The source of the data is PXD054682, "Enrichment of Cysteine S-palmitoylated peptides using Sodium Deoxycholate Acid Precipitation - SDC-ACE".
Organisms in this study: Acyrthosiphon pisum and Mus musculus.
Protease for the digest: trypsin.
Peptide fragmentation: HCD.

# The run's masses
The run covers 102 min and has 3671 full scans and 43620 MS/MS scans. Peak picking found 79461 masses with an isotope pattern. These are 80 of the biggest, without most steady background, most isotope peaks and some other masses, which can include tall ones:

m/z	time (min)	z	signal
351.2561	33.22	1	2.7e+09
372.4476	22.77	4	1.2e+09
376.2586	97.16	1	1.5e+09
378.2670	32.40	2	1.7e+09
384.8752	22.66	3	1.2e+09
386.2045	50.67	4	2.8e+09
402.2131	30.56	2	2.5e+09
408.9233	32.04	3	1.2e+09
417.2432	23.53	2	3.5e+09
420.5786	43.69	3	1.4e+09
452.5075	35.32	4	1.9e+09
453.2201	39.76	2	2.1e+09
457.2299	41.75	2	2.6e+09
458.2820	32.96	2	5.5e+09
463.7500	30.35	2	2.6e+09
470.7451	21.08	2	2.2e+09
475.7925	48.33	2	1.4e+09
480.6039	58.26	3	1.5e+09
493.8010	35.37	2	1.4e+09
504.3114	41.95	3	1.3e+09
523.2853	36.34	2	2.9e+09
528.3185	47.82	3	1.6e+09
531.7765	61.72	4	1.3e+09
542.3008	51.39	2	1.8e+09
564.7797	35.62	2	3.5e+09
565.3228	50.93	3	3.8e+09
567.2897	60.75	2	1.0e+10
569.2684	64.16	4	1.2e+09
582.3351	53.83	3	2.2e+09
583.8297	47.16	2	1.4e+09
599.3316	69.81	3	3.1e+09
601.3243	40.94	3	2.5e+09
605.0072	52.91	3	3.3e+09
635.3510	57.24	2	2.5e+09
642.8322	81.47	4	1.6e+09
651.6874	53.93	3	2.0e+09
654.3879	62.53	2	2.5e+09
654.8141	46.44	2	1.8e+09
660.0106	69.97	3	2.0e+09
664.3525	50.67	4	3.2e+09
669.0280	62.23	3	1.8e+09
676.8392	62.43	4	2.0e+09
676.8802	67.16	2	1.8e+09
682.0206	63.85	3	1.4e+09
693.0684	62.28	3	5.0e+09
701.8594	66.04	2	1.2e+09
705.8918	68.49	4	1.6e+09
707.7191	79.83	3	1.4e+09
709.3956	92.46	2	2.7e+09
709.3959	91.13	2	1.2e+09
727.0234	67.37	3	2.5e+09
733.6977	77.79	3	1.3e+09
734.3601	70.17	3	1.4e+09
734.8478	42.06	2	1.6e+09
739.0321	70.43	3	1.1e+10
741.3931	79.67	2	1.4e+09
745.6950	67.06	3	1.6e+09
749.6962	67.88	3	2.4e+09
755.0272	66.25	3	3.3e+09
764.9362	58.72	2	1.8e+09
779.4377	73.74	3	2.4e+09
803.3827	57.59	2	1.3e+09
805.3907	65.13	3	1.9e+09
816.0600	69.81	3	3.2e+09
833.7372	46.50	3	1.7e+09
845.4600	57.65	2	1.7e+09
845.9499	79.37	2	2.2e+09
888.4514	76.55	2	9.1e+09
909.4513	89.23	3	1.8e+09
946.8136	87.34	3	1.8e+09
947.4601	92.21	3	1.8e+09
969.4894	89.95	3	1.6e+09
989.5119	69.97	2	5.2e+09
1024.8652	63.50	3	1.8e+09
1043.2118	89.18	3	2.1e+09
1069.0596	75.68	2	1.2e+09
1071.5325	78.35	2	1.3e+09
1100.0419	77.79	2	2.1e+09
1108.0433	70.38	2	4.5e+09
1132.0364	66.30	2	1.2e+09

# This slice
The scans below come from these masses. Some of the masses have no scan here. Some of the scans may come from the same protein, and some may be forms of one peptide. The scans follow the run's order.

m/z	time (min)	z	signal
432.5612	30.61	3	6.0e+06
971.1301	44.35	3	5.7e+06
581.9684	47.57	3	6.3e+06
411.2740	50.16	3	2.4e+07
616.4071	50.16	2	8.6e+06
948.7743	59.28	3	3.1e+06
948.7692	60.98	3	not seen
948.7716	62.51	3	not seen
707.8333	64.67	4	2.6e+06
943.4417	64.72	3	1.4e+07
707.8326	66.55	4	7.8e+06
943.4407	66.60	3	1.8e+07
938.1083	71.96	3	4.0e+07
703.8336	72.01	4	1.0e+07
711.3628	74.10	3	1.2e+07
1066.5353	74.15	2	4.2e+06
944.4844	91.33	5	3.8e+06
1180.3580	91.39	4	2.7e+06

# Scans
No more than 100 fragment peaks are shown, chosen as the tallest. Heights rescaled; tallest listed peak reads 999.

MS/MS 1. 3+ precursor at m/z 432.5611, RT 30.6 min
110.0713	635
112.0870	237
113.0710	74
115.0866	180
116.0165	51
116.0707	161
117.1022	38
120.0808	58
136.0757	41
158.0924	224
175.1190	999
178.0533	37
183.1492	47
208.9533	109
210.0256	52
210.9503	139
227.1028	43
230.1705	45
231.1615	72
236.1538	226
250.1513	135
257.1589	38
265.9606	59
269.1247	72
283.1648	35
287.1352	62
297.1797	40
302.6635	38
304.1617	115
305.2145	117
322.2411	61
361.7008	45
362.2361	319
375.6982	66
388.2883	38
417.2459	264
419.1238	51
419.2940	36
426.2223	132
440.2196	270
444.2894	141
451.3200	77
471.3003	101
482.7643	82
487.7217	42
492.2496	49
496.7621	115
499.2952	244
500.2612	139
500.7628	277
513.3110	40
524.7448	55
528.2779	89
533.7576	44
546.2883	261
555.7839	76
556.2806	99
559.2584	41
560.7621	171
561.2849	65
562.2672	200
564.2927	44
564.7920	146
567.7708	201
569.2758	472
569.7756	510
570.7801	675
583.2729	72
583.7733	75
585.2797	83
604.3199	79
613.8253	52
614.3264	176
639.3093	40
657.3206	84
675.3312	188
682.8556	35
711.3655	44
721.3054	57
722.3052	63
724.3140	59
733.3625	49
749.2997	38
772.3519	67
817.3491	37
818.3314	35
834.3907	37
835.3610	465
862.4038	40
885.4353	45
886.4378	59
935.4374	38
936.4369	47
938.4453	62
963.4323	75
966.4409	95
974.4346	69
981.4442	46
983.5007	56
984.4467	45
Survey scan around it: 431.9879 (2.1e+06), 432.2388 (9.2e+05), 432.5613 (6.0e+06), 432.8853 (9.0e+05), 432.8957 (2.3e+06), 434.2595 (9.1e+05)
Putative IDs:
  (+304.21)-RC(+57.02)EELER | 0.99
Matched peaks: y1 at 175.1190; y2 at 304.1617; y3 at 417.2459; y4 at 546.2883; y5 at 675.3312; y6 at 835.3610; b1^2 at 231.1615; b3^2 at 375.6982; b4^2 at 440.2196; b5^2 at 496.7621; b6^2 at 561.2849; y1-NH3 at 158.0924; y2-NH3 at 287.1352; y4-H2O at 528.2779; y5-H2O at 657.3206; y6-H2O at 817.3491; y6-NH3 at 818.3314; b2-NH3 at 604.3199; b2-NH3^2 at 302.6635; b3-NH3 at 733.3625; b4-NH3 at 862.4038; int. C(+57.02)EE at 419.1238; Imm-R-NH3 at 112.0870; cleaved tag at 305.2145

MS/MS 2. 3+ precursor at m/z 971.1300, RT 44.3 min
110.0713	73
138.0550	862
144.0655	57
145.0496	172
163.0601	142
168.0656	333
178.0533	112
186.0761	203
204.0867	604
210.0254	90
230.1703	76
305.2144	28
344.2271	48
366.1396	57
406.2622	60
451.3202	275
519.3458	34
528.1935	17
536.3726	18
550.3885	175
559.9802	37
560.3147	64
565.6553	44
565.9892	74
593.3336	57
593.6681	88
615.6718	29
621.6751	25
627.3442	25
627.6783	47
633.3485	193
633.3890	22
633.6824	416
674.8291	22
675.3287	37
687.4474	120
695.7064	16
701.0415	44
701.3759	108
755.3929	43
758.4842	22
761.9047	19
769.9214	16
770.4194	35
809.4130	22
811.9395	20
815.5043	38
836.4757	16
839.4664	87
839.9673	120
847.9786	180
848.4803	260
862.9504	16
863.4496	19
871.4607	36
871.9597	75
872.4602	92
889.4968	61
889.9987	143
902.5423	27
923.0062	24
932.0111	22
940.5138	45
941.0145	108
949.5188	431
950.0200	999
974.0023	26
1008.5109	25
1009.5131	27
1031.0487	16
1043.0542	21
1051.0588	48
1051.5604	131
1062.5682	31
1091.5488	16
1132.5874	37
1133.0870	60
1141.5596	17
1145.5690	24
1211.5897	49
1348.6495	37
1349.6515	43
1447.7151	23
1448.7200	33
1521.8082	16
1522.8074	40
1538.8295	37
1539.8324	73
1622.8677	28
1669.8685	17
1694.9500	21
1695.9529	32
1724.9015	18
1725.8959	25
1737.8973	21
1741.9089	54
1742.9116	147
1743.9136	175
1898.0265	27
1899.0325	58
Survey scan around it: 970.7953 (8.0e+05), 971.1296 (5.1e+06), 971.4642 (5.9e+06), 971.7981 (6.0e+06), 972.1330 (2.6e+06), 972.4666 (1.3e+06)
Putative IDs:
  (+304.21)-TLN(+1216.42)C(+57.02)SGAHVK(+304.21) | 0.90
Matched peaks: y1 at 451.3202; y2 at 550.3885; y3 at 687.4474; y3^2 at 344.2271; y4 at 758.4842; y5 at 815.5043; y6 at 902.5423; y7 at 1062.5682; b1 at 406.2622; b2 at 519.3458; b3 at 633.3890; b7 at 1008.5109; b8 at 1145.5690; ox HexNAc fragment at 138.0550; ox HexNAc fragment at 144.0655; ox HexNAc-2H2O at 168.0656; ox HexNAc-H2O at 186.0761; ox HexNAc at 204.0867; ox HexHexNAc at 366.1396; ox Hex2HexNAc at 528.1935; Y0^3 at 565.6553; Y1^3 at 633.3485; Y2^3 at 701.0415; Y0^2 at 847.9786; Y1^2 at 949.5188; Y2^2 at 1051.0588; Y0 at 1694.9500; Y1 at 1898.0265; Imm-H at 110.0713; cleaved tag at 305.2144; Y0^3 isotope at 565.9892; Y1^3 isotope at 633.6824; Y2^3 isotope at 701.3759; Y0^2 isotope at 848.4803; b7 isotope at 1009.5131; Y0 isotope at 1695.9529; Y1 isotope at 1899.0325

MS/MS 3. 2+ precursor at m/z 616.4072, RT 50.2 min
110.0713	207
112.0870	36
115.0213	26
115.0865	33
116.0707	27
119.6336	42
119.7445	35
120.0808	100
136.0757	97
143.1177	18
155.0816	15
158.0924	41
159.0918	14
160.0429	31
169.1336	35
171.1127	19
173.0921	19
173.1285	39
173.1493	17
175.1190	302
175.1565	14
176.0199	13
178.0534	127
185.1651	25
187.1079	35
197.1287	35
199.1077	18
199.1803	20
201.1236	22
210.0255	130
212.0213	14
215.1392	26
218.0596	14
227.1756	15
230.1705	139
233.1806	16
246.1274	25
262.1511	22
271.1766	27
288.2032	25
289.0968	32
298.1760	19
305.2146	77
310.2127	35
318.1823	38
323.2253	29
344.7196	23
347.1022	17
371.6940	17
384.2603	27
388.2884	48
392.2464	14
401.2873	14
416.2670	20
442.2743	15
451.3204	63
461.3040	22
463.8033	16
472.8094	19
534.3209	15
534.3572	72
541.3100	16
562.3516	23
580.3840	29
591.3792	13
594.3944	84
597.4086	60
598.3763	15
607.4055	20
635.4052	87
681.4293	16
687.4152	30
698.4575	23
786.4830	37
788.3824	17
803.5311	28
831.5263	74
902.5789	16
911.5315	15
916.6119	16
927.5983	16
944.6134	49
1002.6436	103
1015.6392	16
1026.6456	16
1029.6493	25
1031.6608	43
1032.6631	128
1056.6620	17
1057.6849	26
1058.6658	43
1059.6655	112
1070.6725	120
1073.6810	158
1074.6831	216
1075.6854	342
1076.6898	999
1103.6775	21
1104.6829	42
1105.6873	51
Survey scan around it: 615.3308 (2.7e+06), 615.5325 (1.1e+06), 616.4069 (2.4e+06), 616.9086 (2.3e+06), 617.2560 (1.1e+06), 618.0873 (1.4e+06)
Putative IDs:
  TK(+304.21)TPVLIR | 0.95
Matched peaks: y1 at 175.1190; y2 at 288.2032; y3 at 401.2873; y5 at 597.4086; y6 at 698.4575; b2 at 534.3572; b3 at 635.4052; b5 at 831.5263; b5^2 at 416.2670; b6 at 944.6134; b6^2 at 472.8094; b7 at 1057.6849; y1-NH3 at 158.0924; y2-NH3 at 271.1766; y3-NH3 at 384.2603; y5-NH3 at 580.3840; y6-NH3 at 681.4293; b6-H2O^2 at 463.8033; a5 at 803.5311; a6 at 916.6119; precursor-H2O^2 at 607.4055; Imm-R-NH3 at 112.0870; cleaved tag at 305.2146

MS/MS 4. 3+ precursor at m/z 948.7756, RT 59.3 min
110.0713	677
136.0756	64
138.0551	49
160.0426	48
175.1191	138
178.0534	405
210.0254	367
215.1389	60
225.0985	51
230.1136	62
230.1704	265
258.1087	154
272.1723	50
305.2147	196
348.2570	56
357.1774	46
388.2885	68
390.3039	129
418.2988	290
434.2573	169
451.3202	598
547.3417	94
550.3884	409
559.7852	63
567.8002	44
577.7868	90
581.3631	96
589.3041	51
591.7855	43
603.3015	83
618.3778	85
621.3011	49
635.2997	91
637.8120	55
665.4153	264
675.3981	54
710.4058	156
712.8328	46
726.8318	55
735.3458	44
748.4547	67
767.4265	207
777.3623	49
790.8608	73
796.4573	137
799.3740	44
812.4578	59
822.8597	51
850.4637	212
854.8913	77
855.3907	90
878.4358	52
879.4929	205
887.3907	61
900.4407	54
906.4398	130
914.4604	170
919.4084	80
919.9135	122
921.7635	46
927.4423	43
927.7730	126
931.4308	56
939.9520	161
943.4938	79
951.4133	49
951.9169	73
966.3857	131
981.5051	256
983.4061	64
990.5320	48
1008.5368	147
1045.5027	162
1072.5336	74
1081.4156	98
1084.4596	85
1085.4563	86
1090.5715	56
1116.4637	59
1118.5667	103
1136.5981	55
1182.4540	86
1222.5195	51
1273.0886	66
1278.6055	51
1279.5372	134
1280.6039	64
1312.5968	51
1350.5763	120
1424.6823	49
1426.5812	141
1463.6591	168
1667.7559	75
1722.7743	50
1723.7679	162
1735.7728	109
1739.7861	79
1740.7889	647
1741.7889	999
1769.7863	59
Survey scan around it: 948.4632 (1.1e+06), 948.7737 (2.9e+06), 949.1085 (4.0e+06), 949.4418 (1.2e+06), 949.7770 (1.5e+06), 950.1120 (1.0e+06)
Putative IDs:
  (+304.21)-IYEGM(+15.99)MHSSC(+57.02)QQEM(+15.99)MDVK(+304.21) | 0.80
  (+304.21)-IYEGM(+15.99)MHSSC(+57.02)QQEMM(+15.99)DVK(+304.21) | 0.15
These differ only in where the modification sits.
Matched peaks, taking the likeliest candidate: y1 at 451.3202; y2 at 550.3884; y3 at 665.4153; y4 at 796.4573; y5 at 943.4938; y6 at 1072.5336; b1 at 418.2988; b2 at 581.3631; b3 at 710.4058; b4 at 767.4265; b5 at 914.4604; b6 at 1045.5027; b7^2 at 591.7855; b8^2 at 635.2997; b11^2 at 822.8597; b13^2 at 951.4133; y5-CH4SO at 879.4929; y6-CH4SO at 1008.5368; y7-CH4SO at 1136.5981; y9-CH4SO at 1424.6823; b5-CH4SO at 850.4637; b6-CH4SO at 981.5051; b7-CH4SO at 1118.5667; a1 at 390.3039; precursor-CH4SO^3 at 927.4423; Imm-H at 110.0713; Imm-Y at 136.0756; cleaved tag at 305.2147; precursor-CH4SO^3 isotope at 927.7730; b13^2 isotope at 951.9169

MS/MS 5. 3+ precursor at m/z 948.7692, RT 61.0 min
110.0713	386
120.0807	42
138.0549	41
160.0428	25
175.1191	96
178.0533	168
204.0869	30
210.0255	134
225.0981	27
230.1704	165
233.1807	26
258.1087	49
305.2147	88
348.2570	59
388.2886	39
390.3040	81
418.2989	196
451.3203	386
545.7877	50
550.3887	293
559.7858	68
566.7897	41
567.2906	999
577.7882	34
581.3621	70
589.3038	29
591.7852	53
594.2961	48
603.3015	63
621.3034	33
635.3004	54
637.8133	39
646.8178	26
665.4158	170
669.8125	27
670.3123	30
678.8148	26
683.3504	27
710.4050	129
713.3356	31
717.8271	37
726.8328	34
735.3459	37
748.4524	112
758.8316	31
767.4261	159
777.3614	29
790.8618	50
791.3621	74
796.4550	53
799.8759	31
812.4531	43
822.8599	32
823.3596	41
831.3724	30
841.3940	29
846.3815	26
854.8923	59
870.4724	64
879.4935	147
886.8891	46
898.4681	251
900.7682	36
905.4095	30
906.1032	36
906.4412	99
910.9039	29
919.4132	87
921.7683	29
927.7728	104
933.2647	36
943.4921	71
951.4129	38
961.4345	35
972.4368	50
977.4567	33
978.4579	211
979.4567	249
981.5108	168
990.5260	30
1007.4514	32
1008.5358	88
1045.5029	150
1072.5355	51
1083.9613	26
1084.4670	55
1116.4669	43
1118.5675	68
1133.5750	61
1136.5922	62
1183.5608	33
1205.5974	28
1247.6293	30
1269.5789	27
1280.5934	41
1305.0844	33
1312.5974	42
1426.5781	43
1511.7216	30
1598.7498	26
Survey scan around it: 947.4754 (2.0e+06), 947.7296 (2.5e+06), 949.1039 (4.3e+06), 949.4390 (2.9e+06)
Putative IDs:
  (+304.21)-IYEGMM(+15.99)HSSC(+57.02)QQEMM(+15.99)DVK(+304.21) | 0.55
  (+304.21)-IYEGMM(+15.99)HSSC(+57.02)QQEM(+15.99)MDVK(+304.21) | 0.40
These differ only in where the modification sits.
Matched peaks, taking the likeliest candidate: y1 at 451.3203; y2 at 550.3887; y3 at 665.4158; y4 at 812.4531; y5 at 943.4921; y6 at 1072.5355; b1 at 418.2989; b2 at 581.3621; b3 at 710.4050; b4 at 767.4261; b5 at 898.4681; b6 at 1045.5029; b7^2 at 591.7852; b8^2 at 635.3004; b9^2 at 678.8148; b10^2 at 758.8316; b11^2 at 822.8599; b12^2 at 886.8891; b13^2 at 951.4129; y4-CH4SO at 748.4524; y5-CH4SO at 879.4935; y6-CH4SO at 1008.5358; y7-CH4SO at 1136.5922; y7-NH3 at 1183.5608; y10-CH4SO at 1511.7216; y11-CH4SO at 1598.7498; y11-NH3^2 at 823.3596; b6-CH4SO at 981.5108; b7-CH4SO at 1118.5675; b8-CH4SO at 1205.5974; b9-H2O^2 at 669.8125; a1 at 390.3040; a5 at 870.4724; Imm-H at 110.0713; cleaved tag at 305.2147; b9-H2O^2 isotope at 670.3123

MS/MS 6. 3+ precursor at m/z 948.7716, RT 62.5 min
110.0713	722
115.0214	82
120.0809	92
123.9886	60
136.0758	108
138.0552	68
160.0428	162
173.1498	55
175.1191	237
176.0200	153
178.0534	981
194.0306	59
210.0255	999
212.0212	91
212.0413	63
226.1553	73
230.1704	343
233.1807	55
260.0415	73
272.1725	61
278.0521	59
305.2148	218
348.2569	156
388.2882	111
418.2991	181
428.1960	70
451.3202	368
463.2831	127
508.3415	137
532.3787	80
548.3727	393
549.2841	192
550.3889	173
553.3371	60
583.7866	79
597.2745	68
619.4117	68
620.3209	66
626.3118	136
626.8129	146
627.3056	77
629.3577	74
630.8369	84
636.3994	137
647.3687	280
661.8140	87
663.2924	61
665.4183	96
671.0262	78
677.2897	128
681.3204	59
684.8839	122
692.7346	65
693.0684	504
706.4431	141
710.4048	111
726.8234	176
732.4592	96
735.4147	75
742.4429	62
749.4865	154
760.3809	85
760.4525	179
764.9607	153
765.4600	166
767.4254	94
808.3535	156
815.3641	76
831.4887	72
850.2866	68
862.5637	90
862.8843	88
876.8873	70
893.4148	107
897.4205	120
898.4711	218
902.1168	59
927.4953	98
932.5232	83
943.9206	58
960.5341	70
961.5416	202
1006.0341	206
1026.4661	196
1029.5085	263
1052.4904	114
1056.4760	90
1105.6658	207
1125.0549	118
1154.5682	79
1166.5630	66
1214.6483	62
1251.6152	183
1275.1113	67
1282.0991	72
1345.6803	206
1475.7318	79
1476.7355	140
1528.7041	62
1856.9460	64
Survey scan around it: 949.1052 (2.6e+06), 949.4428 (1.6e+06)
Putative IDs:
  (+304.21)-IYEGMMHSSC(+57.02)QQEM(+15.99)M(+15.99)DVK(+304.21) | 0.99
Matched peaks: y1 at 451.3202; y2 at 550.3889; y3 at 665.4183; b1 at 418.2991; b3 at 710.4048; b4 at 767.4254; b5 at 898.4711; b6 at 1029.5085; b7 at 1166.5630; b7^2 at 583.7866; b8^2 at 627.3056; y2-H2O at 532.3787; b9-H2O^2 at 661.8140; Imm-H at 110.0713; Imm-Y at 136.0758; cleaved tag at 305.2148

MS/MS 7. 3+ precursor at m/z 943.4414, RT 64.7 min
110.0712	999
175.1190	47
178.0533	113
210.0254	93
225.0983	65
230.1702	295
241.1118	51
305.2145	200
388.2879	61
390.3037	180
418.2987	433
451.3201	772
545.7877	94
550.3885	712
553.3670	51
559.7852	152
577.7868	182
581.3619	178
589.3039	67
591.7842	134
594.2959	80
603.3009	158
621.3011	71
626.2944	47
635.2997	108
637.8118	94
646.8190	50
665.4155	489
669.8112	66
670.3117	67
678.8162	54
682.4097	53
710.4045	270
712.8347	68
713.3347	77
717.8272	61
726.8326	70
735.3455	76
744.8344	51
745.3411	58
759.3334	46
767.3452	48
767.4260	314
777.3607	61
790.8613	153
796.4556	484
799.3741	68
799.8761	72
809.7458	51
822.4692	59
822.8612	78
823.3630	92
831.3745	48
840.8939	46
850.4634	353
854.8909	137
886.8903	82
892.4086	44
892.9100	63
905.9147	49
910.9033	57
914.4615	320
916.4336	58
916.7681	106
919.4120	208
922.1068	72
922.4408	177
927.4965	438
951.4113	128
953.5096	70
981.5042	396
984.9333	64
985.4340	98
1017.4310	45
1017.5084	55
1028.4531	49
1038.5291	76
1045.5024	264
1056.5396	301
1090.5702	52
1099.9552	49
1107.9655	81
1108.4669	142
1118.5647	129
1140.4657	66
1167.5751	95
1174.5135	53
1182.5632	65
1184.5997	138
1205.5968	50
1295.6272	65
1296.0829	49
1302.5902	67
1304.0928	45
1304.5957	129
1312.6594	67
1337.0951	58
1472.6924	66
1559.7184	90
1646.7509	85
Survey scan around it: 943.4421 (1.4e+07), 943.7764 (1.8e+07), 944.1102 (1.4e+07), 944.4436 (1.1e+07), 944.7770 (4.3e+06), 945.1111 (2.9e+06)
Relative to scan 6, this peptide measures about 15.99 Da lighter. Shared peaks include that scan's b1, b3, b4, y1, y2 and y3.
Putative IDs:
  (+304.21)-IYEGM(+15.99)MHSSC(+57.02)QQEMMDVK(+304.21) | 0.98
Matched peaks: y1 at 451.3201; y2 at 550.3885; y3 at 665.4155; y4 at 796.4556; y5 at 927.4965; y6 at 1056.5396; y7 at 1184.5997; y8 at 1312.6594; y9 at 1472.6924; y10 at 1559.7184; y11 at 1646.7509; y12^2 at 892.4086; b1 at 418.2987; b2 at 581.3619; b3 at 710.4045; b4 at 767.4260; b5 at 914.4615; b6 at 1045.5024; b7 at 1182.5632; b7^2 at 591.7842; b8^2 at 635.2997; b9^2 at 678.8162; b11^2 at 822.8612; b12^2 at 886.8903; b13^2 at 951.4113; y6-H2O at 1038.5291; y7-NH3 at 1167.5751; y8-NH3 at 1295.6272; b5-CH4SO at 850.4634; b6-CH4SO at 981.5042; b7-CH4SO at 1118.5647; b8-CH4SO at 1205.5968; b8-H2O^2 at 626.2944; b9-H2O^2 at 669.8112; a1 at 390.3037; a2 at 553.3670; a3 at 682.4097; a6 at 1017.5084; precursor-CH4SO^3 at 922.1068; int. HS at 225.0983; Imm-H at 110.0712; cleaved tag at 305.2145; b9-H2O^2 isotope at 670.3117; b11^2 isotope at 823.3630; y12^2 isotope at 892.9100; precursor-CH4SO^3 isotope at 922.4408

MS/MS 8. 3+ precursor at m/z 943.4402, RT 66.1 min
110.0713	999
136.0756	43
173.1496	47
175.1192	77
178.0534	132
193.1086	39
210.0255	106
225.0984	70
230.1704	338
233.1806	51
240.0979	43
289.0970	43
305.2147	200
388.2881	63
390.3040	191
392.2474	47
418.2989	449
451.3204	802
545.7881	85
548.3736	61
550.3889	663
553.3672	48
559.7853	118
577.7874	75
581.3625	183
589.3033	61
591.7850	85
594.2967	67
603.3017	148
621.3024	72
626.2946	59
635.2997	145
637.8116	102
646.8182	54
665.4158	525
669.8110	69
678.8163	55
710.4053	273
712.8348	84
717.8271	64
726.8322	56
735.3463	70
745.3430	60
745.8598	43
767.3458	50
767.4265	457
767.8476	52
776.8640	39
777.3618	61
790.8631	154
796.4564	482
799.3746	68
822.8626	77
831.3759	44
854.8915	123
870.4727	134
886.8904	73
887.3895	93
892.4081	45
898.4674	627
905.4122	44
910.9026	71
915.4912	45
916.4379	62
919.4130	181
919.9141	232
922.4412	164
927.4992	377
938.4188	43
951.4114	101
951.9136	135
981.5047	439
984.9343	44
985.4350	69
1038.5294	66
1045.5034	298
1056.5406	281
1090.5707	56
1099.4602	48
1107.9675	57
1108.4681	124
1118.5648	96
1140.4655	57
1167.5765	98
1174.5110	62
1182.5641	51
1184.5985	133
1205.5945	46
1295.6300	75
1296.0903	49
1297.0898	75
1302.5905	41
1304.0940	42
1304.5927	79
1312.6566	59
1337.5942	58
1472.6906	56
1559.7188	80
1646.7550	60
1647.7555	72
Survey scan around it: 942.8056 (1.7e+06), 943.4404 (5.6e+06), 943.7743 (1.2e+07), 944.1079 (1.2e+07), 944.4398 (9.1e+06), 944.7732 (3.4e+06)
The same precursor as scan 7. A modification may sit on another residue here, which would move the fragments between the two sites. The peaks in common include scan 7's y5, y6, y7, y8, y9, y10, y11 and y12^2.
Putative IDs:
  (+304.21)-IYEGMM(+15.99)HSSC(+57.02)QQEMMDVK(+304.21) | 0.98
Matched peaks: y1 at 451.3204; y2 at 550.3889; y3 at 665.4158; y4 at 796.4564; y5 at 927.4992; y6 at 1056.5406; y7 at 1184.5985; y8 at 1312.6566; y9 at 1472.6906; y10 at 1559.7188; y11 at 1646.7550; y12^2 at 892.4081; b1 at 418.2989; b2 at 581.3625; b3 at 710.4053; b4 at 767.4265; b5 at 898.4674; b6 at 1045.5034; b7 at 1182.5641; b7^2 at 591.7850; b8^2 at 635.2997; b9^2 at 678.8163; b11^2 at 822.8626; b12^2 at 886.8904; b13^2 at 951.4114; y6-H2O at 1038.5294; y7-NH3 at 1167.5765; y8-NH3 at 1295.6300; b6-CH4SO at 981.5047; b7-CH4SO at 1118.5648; b8-CH4SO at 1205.5945; b8-H2O^2 at 626.2946; b9-H2O^2 at 669.8110; a1 at 390.3040; a2 at 553.3672; a5 at 870.4727; int. HS at 225.0984; int. C(+57.02)Q at 289.0970; Imm-H at 110.0713; Imm-Y at 136.0756; cleaved tag at 305.2147; b12^2 isotope at 887.3895; b13^2 isotope at 951.9136; y11 isotope at 1647.7555

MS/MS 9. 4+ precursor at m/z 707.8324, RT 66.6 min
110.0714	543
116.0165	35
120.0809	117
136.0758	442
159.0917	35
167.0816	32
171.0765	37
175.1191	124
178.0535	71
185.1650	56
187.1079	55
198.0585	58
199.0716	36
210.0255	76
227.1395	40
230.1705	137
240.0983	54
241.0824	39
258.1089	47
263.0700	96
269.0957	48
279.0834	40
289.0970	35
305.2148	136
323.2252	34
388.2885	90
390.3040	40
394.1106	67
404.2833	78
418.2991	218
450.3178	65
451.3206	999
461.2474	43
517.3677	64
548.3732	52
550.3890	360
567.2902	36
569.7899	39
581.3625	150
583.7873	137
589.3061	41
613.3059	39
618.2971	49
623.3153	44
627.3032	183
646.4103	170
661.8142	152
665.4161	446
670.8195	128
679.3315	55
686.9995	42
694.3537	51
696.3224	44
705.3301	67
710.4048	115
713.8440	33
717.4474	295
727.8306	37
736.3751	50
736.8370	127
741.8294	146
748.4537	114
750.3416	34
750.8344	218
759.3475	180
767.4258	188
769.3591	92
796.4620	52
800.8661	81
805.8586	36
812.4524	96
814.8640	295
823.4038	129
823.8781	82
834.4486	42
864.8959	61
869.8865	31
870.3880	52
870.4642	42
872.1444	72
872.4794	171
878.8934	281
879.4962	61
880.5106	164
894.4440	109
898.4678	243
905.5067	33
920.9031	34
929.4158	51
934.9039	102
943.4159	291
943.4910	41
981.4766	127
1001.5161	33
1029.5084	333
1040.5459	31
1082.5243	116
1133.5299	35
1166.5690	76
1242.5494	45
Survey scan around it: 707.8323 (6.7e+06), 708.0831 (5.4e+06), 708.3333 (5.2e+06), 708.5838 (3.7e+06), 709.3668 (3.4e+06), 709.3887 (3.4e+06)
The same neutral mass as scan 8, in a different charge state and at about the same time. A modification may sit on another residue here, which would move the fragments between the two sites. Recurring here: that scan's b1, b2, b3, b4, b5, y1, y2 and y3.
Putative IDs:
  (+304.21)-IYEGMMHSSC(+57.02)QQEMM(+15.99)DVK(+304.21) | 0.60
  (+304.21)-IYEGMMHSSC(+57.02)QQEM(+15.99)MDVK(+304.21) | 0.35
These differ only in where the modification sits.
Matched peaks, taking the likeliest candidate: y1 at 451.3206; y2 at 550.3890; y3 at 665.4161; y4 at 812.4524; y5 at 943.4910; b1 at 418.2991; b2 at 581.3625; b3 at 710.4048; b4 at 767.4258; b5 at 898.4678; b6 at 1029.5084; b7 at 1166.5690; b7^2 at 583.7873; b8^2 at 627.3032; b9^2 at 670.8195; b10^2 at 750.8344; b11^2 at 814.8640; b12^2 at 878.8934; b13^2 at 943.4159; y4-CH4SO at 748.4537; y5-CH4SO at 879.4962; b8-H2O^2 at 618.2971; b9-H2O^2 at 661.8142; b10-H2O^2 at 741.8294; b11-H2O^2 at 805.8586; b12-H2O^2 at 869.8865; b12-NH3^2 at 870.3880; b13-NH3^2 at 934.9039; a1 at 390.3040; a6 at 1001.5161; int. QE-H2O at 240.0983; int. QE at 258.1089; int. M(+15.99)D at 263.0700; int. MM(+15.99) at 279.0834; int. C(+57.02)Q at 289.0970; int. MM(+15.99)D at 394.1106; Imm-H at 110.0714; Imm-Y at 136.0758; cleaved tag at 305.2148

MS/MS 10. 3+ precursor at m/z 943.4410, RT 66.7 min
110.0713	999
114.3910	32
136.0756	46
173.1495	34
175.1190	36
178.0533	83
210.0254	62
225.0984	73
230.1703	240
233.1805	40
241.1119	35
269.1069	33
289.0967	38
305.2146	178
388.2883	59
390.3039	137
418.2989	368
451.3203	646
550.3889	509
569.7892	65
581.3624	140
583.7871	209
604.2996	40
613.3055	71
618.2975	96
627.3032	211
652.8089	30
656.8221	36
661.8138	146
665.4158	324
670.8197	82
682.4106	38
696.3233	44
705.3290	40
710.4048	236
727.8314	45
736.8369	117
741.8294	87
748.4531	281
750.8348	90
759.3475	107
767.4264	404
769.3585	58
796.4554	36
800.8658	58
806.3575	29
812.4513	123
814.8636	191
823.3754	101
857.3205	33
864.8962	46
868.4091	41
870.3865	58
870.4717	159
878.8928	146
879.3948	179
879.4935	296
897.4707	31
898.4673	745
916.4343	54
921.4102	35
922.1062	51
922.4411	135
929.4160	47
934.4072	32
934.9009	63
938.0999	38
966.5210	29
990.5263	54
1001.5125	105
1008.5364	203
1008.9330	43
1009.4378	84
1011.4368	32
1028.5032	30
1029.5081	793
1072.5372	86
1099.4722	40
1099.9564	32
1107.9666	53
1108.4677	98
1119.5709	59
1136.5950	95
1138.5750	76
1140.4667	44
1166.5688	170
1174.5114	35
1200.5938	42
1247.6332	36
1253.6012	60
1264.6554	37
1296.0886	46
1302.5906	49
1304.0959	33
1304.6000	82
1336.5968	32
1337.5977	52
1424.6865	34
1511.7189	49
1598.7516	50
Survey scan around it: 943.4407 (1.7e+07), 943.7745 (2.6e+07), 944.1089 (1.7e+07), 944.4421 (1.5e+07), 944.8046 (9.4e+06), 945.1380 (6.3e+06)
The same precursor as scan 7, but 2 min later. A modification may sit on another residue here, which would move the fragments between the two sites. The peaks in common include scan 7's b1, b2, b3, b4, y1, y2 and y3.
Putative IDs:
  (+304.21)-IYEGMMHSSC(+57.02)QQEMM(+15.99)DVK(+304.21) | 0.90
  (+304.21)-IYEGMMHSSC(+57.02)QQEM(+15.99)MDVK(+304.21) | 0.05
These differ only in where the modification sits.
Matched peaks, taking the likeliest candidate: y1 at 451.3203; y2 at 550.3889; y3 at 665.4158; y4 at 812.4513; y6 at 1072.5372; y7 at 1200.5938; b1 at 418.2989; b2 at 581.3624; b3 at 710.4048; b4 at 767.4264; b5 at 898.4673; b6 at 1029.5081; b7 at 1166.5688; b7^2 at 583.7871; b8 at 1253.6012; b8^2 at 627.3032; b9^2 at 670.8197; b10^2 at 750.8348; b11^2 at 814.8636; b12^2 at 878.8928; b14^2 at 1008.9330; y4-CH4SO at 748.4531; y5-CH4SO at 879.4935; y6-CH4SO at 1008.5364; y7-CH4SO at 1136.5950; y8-CH4SO at 1264.6554; y9-CH4SO at 1424.6865; y10-CH4SO at 1511.7189; y11-CH4SO at 1598.7516; b8-H2O^2 at 618.2975; b9-H2O^2 at 661.8138; b10-H2O^2 at 741.8294; b11-NH3^2 at 806.3575; b12-NH3^2 at 870.3865; b13-H2O^2 at 934.4072; b13-NH3^2 at 934.9009; a1 at 390.3039; a3 at 682.4106; a5 at 870.4717; a6 at 1001.5125; a7 at 1138.5750; precursor-CH4SO^3 at 922.1062; int. HS at 225.0984; int. MH-CO at 241.1119; int. MH at 269.1069; int. C(+57.02)Q at 289.0967; Imm-H at 110.0713; Imm-Y at 136.0756; cleaved tag at 305.2146; b12^2 isotope at 879.3948; precursor-CH4SO^3 isotope at 922.4411; b14^2 isotope at 1009.4378

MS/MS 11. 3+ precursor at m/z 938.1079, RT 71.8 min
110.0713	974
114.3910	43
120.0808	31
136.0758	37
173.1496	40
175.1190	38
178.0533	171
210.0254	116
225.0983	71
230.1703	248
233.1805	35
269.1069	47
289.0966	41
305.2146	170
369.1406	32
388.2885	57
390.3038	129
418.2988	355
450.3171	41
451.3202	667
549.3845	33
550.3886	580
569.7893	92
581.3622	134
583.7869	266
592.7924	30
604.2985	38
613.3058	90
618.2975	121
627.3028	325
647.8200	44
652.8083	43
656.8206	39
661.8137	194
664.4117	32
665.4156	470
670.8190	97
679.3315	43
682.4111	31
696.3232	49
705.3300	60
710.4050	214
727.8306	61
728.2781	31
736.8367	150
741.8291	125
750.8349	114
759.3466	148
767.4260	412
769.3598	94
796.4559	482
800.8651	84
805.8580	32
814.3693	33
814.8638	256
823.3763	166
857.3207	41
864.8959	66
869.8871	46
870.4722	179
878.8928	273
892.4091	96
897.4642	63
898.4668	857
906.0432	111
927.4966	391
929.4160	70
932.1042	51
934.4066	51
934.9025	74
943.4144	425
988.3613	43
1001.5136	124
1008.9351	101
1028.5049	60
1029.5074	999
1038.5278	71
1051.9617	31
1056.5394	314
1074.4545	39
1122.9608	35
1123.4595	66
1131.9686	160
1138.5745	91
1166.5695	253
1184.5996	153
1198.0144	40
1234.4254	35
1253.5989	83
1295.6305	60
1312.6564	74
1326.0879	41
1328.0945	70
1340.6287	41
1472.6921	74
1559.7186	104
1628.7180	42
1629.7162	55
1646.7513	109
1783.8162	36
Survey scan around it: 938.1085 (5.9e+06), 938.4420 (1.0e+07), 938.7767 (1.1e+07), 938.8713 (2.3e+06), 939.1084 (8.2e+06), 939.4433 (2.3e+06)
Against scan 8, this peptide measures about 16.00 Da lighter. Shared peaks include that scan's y5, y6, y7, y8, y9, y10, y11 and y12^2. Shifted by that mass, divided by the ion's charge: that scan's b6 to 1029.5074, b7 to 1166.5695, b7^2 to 583.7869, b8^2 to 627.3028, b9^2 to 670.8190.
Putative IDs:
  (+304.21)-IYEGMMHSSC(+57.02)QQEMMDVK(+304.21) | 0.99
Matched peaks: y1 at 451.3202; y2 at 550.3886; y3 at 665.4156; y4 at 796.4559; y5 at 927.4966; y6 at 1056.5394; y7 at 1184.5996; y8 at 1312.6564; y9 at 1472.6921; y10 at 1559.7186; y11 at 1646.7513; y12 at 1783.8162; y12^2 at 892.4091; y15^2 at 1051.9617; y17^2 at 1198.0144; b1 at 418.2988; b2 at 581.3622; b3 at 710.4050; b4 at 767.4260; b5 at 898.4668; b6 at 1029.5074; b7 at 1166.5695; b7^2 at 583.7869; b8 at 1253.5989; b8^2 at 627.3028; b9 at 1340.6287; b9^2 at 670.8190; b10^2 at 750.8349; b11 at 1628.7180; b11^2 at 814.8638; b12^2 at 878.8928; b13^2 at 943.4144; b14^2 at 1008.9351; b15^2 at 1074.4545; b16^2 at 1131.9686; y6-H2O at 1038.5278; y8-NH3 at 1295.6305; y11-NH3 at 1629.7162; b8-H2O^2 at 618.2975; b9-H2O^2 at 661.8137; b10-H2O^2 at 741.8291; b11-H2O^2 at 805.8580; b12-H2O^2 at 869.8871; b13-H2O^2 at 934.4066; b13-NH3^2 at 934.9025; b16-H2O^2 at 1122.9608; b16-NH3^2 at 1123.4595; a1 at 390.3038; a3 at 682.4111; a5 at 870.4722; a6 at 1001.5136; a7 at 1138.5745; precursor-H2O^3 at 932.1042; int. HS at 225.0983; int. MH at 269.1069; int. C(+57.02)Q at 289.0966; Imm-H at 110.0713; Imm-Y at 136.0758; cleaved tag at 305.2146

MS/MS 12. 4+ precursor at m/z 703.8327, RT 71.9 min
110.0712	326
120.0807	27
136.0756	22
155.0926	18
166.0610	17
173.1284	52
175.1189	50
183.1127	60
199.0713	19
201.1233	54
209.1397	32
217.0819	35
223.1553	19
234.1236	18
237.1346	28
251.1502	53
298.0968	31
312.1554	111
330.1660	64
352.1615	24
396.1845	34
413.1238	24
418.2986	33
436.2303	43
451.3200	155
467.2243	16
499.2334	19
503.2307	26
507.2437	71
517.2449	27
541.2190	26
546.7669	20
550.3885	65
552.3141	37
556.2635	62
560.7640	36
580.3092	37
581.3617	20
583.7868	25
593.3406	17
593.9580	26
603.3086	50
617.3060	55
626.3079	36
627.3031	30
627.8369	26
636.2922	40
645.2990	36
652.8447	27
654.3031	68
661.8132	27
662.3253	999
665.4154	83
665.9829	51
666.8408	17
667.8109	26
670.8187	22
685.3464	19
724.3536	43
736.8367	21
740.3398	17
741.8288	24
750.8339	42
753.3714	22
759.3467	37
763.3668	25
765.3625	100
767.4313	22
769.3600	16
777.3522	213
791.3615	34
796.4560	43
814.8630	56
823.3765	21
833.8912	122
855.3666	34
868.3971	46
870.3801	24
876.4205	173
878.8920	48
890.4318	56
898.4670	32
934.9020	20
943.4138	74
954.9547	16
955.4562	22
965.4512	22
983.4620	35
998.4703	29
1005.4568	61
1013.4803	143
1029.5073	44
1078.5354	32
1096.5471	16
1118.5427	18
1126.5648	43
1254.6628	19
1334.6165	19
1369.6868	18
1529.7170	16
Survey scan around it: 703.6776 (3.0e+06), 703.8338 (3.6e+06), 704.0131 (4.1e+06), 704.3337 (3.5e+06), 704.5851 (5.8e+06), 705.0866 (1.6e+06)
The same neutral mass as scan 11, at another charge and at about the same time. The peaks in common include scan 11's b10^2, b11^2, b12^2, b13^2, y1, y2, y3 and y4.
Putative IDs:
  (+304.21)-IYEGMMHSSC(+57.02)QQEMMDVK(+304.21) | 0.99
Matched peaks: y1 at 451.3200; y2 at 550.3885; y3 at 665.4154; y4 at 796.4560; b1 at 418.2986; b2 at 581.3617; b4 at 767.4313; b5 at 898.4670; b6 at 1029.5073; b7^2 at 583.7868; b8^2 at 627.3031; b9^2 at 670.8187; b10^2 at 750.8339; b11^2 at 814.8630; b12^2 at 878.8920; b13^2 at 943.4138; b9-H2O^2 at 661.8132; b10-H2O^2 at 741.8288; b12-NH3^2 at 870.3801; b13-NH3^2 at 934.9020; Imm-H at 110.0712; Imm-Y at 136.0756

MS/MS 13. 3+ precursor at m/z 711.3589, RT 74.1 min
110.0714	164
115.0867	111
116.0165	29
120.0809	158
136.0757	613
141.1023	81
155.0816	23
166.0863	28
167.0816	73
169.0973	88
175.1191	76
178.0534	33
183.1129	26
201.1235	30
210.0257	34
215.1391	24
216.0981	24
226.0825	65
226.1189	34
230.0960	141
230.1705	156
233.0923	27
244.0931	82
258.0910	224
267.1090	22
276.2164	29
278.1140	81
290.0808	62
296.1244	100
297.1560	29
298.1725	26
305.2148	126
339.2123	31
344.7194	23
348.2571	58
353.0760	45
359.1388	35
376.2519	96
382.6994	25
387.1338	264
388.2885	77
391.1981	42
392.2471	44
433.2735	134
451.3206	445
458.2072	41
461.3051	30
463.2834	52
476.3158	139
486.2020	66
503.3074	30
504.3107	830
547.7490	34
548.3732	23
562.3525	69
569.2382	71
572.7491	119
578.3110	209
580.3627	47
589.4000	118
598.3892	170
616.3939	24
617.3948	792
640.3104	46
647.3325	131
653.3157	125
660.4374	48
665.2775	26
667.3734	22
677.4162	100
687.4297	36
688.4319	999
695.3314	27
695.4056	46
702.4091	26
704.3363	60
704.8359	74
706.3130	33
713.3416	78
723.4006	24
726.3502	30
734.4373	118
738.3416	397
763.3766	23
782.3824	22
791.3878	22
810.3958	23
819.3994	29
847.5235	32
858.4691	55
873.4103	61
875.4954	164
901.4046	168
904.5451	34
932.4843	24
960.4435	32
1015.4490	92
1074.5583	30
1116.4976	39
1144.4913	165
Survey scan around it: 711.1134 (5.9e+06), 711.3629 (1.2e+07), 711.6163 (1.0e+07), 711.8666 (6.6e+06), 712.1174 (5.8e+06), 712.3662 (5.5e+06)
Putative IDs:
  (+304.21)-SADC(+57.02)YNEIYNFK(+304.21) | 0.99
Matched peaks: y1 at 451.3206; y2 at 598.3892; y4 at 875.4954; b1 at 392.2471; b2 at 463.2834; b3 at 578.3110; b4 at 738.3416; b5 at 901.4046; b6 at 1015.4490; b7 at 1144.4913; y3-NH3 at 695.4056; y4-NH3 at 858.4691; a5 at 873.4103; a7 at 1116.4976; int. IYN at 391.1981; Imm-F at 120.0809; Imm-Y at 136.0757; cleaved tag at 305.2148

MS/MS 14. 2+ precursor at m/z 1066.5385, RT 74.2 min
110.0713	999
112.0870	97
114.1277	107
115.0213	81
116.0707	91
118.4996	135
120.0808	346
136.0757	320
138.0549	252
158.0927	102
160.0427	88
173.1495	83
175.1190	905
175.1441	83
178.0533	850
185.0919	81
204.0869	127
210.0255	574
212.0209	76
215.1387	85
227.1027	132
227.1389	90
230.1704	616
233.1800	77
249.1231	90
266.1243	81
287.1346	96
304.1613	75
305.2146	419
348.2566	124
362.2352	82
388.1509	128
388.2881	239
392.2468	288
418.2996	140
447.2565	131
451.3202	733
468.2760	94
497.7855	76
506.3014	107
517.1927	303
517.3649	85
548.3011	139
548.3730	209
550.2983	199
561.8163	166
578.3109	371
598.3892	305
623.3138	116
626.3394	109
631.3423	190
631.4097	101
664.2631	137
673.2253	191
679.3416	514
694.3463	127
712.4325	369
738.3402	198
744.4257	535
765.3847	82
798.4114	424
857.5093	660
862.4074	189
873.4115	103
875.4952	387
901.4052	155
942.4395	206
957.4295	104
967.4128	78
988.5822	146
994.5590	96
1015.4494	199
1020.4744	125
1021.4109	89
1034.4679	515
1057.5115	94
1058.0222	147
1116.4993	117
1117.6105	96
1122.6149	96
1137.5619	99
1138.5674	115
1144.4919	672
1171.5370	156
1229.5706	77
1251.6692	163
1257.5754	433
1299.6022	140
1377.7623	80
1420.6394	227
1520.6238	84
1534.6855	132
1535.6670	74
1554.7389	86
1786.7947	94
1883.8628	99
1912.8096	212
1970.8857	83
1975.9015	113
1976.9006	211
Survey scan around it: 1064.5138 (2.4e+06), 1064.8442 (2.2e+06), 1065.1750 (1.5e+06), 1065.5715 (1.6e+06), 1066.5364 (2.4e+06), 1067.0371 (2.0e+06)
The same neutral mass as scan 13, at another charge and at about the same time. Shared peaks include that scan's b3, b4, b5, b6, b7, y1, y2 and y4.
Putative IDs:
  (+304.21)-SADC(+57.02)YNEIYNFK(+304.21) | 0.99
Matched peaks: y1 at 451.3202; y2 at 598.3892; y3 at 712.4325; y4 at 875.4952; y5 at 988.5822; b1 at 392.2468; b3 at 578.3109; b4 at 738.3402; b5 at 901.4052; b6 at 1015.4494; b7 at 1144.4919; b8 at 1257.5754; b9 at 1420.6394; b10 at 1534.6855; y11-NH3^2 at 862.4074; a5 at 873.4115; a7 at 1116.4993; precursor-NH3^2 at 1058.0222; Imm-F at 120.0808; Imm-Y at 136.0757; cleaved tag at 305.2146

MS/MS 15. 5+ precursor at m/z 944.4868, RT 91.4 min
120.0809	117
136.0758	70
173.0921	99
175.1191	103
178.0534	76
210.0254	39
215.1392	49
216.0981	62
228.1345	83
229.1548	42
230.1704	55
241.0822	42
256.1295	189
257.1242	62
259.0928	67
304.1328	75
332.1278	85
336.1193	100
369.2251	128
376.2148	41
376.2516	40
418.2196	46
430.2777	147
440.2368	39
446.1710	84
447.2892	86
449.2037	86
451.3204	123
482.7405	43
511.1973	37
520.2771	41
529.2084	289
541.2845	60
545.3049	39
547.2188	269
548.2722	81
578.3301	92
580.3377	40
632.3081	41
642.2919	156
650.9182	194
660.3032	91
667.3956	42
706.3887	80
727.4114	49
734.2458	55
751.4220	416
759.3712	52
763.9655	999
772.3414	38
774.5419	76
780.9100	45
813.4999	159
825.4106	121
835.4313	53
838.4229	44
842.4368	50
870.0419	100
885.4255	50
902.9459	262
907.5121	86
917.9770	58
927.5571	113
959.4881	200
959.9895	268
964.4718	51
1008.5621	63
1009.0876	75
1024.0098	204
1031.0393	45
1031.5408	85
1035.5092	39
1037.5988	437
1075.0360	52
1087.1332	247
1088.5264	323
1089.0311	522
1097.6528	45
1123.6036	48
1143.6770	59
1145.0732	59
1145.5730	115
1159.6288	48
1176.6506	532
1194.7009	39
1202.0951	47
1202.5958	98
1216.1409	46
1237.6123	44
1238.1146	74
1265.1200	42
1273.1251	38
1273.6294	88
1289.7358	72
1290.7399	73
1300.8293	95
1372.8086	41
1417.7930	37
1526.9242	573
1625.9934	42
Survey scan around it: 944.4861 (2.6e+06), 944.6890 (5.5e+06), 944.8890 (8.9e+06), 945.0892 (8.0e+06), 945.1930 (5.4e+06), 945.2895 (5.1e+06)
Putative IDs:
  (+304.21)-AAMQEEAQQLRDEIEELNAAINLC(+57.02)QQQLPATGVPITHQR | 0.99
Matched peaks: y1 at 175.1191; y3 at 440.2368; y4 at 541.2845; y6 at 751.4220; y6^2 at 376.2148; y8 at 907.5121; y9 at 1008.5621; y11 at 1176.6506; y12 at 1289.7358; y13 at 1417.7930; y18^2 at 1031.0393; b1 at 376.2516; b2 at 447.2892; b3 at 578.3301; b4 at 706.3887; b5 at 835.4313; b6 at 964.4718; b7 at 1035.5092; b11^2 at 780.9100; b12^2 at 838.4229; b13^2 at 902.9459; b14^2 at 959.4881; b15^2 at 1024.0098; b16^2 at 1088.5264; b17^2 at 1145.0732; b18^2 at 1202.0951; b19^2 at 1237.6123; b20^2 at 1273.1251; y11-NH3 at 1159.6288; b9-H2O at 1273.6294; int. NAA at 257.1242; b14^2 isotope at 959.9895; y18^2 isotope at 1031.5408; b16^2 isotope at 1089.0311; b17^2 isotope at 1145.5730; b18^2 isotope at 1202.5958; b19^2 isotope at 1238.1146; y12 isotope at 1290.7399

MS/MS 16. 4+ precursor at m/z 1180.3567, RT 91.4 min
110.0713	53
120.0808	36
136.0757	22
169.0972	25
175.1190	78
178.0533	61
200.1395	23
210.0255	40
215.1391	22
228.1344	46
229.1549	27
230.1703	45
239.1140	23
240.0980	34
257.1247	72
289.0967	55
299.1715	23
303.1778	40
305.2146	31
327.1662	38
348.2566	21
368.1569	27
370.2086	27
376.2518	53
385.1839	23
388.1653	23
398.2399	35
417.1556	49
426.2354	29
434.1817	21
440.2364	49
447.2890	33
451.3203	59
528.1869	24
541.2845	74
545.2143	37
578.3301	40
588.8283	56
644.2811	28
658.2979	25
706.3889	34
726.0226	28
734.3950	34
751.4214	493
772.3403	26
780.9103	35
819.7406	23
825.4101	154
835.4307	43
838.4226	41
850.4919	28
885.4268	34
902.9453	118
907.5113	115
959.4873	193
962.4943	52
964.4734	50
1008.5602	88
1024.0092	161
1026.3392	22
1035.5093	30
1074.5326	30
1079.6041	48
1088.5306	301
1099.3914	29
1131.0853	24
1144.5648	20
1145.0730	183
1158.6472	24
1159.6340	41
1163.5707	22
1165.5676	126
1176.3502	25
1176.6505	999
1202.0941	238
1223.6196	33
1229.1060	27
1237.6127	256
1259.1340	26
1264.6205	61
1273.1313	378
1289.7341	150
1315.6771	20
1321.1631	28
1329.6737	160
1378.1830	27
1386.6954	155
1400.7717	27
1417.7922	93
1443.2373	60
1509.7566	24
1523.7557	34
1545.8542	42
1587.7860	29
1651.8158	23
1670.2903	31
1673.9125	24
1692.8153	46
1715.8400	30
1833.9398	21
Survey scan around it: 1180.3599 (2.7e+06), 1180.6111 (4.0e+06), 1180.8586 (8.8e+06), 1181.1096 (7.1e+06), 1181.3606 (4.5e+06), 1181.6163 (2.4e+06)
Same neutral mass as scan 15, at another charge and at about the same time. Recurring here: scan 15's y3, y4, y6, y8, y9, y11, y12 and y13.
Putative IDs:
  (+304.21)-AAMQEEAQQLRDEIEELNAAINLC(+57.02)QQQLPATGVPITHQR | 0.99
Matched peaks: y1 at 175.1190; y2 at 303.1778; y3 at 440.2364; y4 at 541.2845; y6 at 751.4214; y7 at 850.4919; y8 at 907.5113; y9 at 1008.5602; y10 at 1079.6041; y11 at 1176.6505; y11^2 at 588.8283; y12 at 1289.7341; y13 at 1417.7922; y14 at 1545.8542; y15 at 1673.9125; y16 at 1833.9398; b1 at 376.2518; b2 at 447.2890; b3 at 578.3301; b4 at 706.3889; b5 at 835.4307; b6 at 964.4734; b7 at 1035.5093; b8 at 1163.5707; b11^2 at 780.9103; b12^2 at 838.4226; b13^2 at 902.9453; b14^2 at 959.4873; b15^2 at 1024.0092; b16^2 at 1088.5306; b17^2 at 1145.0730; b18^2 at 1202.0941; b19^2 at 1237.6127; b20^2 at 1273.1313; b21^2 at 1329.6737; b22^2 at 1386.6954; b23^2 at 1443.2373; y6-NH3 at 734.3950; y11-H2O at 1158.6472; y13-NH3 at 1400.7717; b19-NH3^2 at 1229.1060; b20-NH3^2 at 1264.6205; b21-NH3^2 at 1321.1631; b22-NH3^2 at 1378.1830; a1 at 348.2566; int. PA at 169.0972; int. LN-CO at 200.1395; int. IT at 215.1391; int. LN at 228.1344; int. TH at 239.1140; int. QQ at 257.1247; int. C(+57.02)Q at 289.0967; int. LNA at 299.1715; int. PATG at 327.1662; int. QQL at 370.2086; int. QQQ at 385.1839; int. NLC(+57.02) at 388.1653; int. C(+57.02)QQ at 417.1556; int. PATGV at 426.2354; int. C(+57.02)QQQ at 545.2143; Imm-H at 110.0713; cleaved tag at 305.2146

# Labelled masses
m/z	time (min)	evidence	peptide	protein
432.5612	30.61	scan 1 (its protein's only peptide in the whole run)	(+304.21)-RC(+57.02)EELER	Irgq (or a close relative) (rests on one peptide)
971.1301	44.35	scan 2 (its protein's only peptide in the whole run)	(+304.21)-TLN(+1216.42)C(+57.02)SGAHVK(+304.21)	Adam22 (rests on one peptide)
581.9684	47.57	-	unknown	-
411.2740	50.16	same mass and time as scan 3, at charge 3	TK(+304.21)TPVLIR	Iars2
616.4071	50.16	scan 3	TK(+304.21)TPVLIR	Iars2
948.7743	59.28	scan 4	(+304.21)-IYEGM(+15.99)MHSSC(+57.02)QQEM(+15.99)MDVK(+304.21) (site uncertain)	Lypla1
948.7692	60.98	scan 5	(+304.21)-IYEGMM(+15.99)HSSC(+57.02)QQEMM(+15.99)DVK(+304.21) (site uncertain)	Lypla1
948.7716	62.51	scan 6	(+304.21)-IYEGMMHSSC(+57.02)QQEM(+15.99)M(+15.99)DVK(+304.21)	Lypla1
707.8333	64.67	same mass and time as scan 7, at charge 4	(+304.21)-IYEGM(+15.99)MHSSC(+57.02)QQEMMDVK(+304.21)	Lypla1
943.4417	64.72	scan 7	(+304.21)-IYEGM(+15.99)MHSSC(+57.02)QQEMMDVK(+304.21)	Lypla1
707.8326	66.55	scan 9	(+304.21)-IYEGMMHSSC(+57.02)QQEMM(+15.99)DVK(+304.21) (site uncertain)	Lypla1
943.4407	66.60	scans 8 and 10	(+304.21)-IYEGMM(+15.99)HSSC(+57.02)QQEMMDVK(+304.21)	Lypla1
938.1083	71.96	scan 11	(+304.21)-IYEGMMHSSC(+57.02)QQEMMDVK(+304.21)	Lypla1
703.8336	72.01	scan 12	(+304.21)-IYEGMMHSSC(+57.02)QQEMMDVK(+304.21)	Lypla1
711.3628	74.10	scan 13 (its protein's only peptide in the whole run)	(+304.21)-SADC(+57.02)YNEIYNFK(+304.21)	Tmem87a (rests on one peptide)
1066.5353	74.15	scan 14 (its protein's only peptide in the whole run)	(+304.21)-SADC(+57.02)YNEIYNFK(+304.21)	Tmem87a (rests on one peptide)
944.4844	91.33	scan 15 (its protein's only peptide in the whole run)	(+304.21)-AAMQEEAQQLRDEIEELNAAINLC(+57.02)QQQLPATGVPITHQR	Mlxipl (rests on one peptide)
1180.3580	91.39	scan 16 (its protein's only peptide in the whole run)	(+304.21)-AAMQEEAQQLRDEIEELNAAINLC(+57.02)QQQLPATGVPITHQR	Mlxipl (rests on one peptide)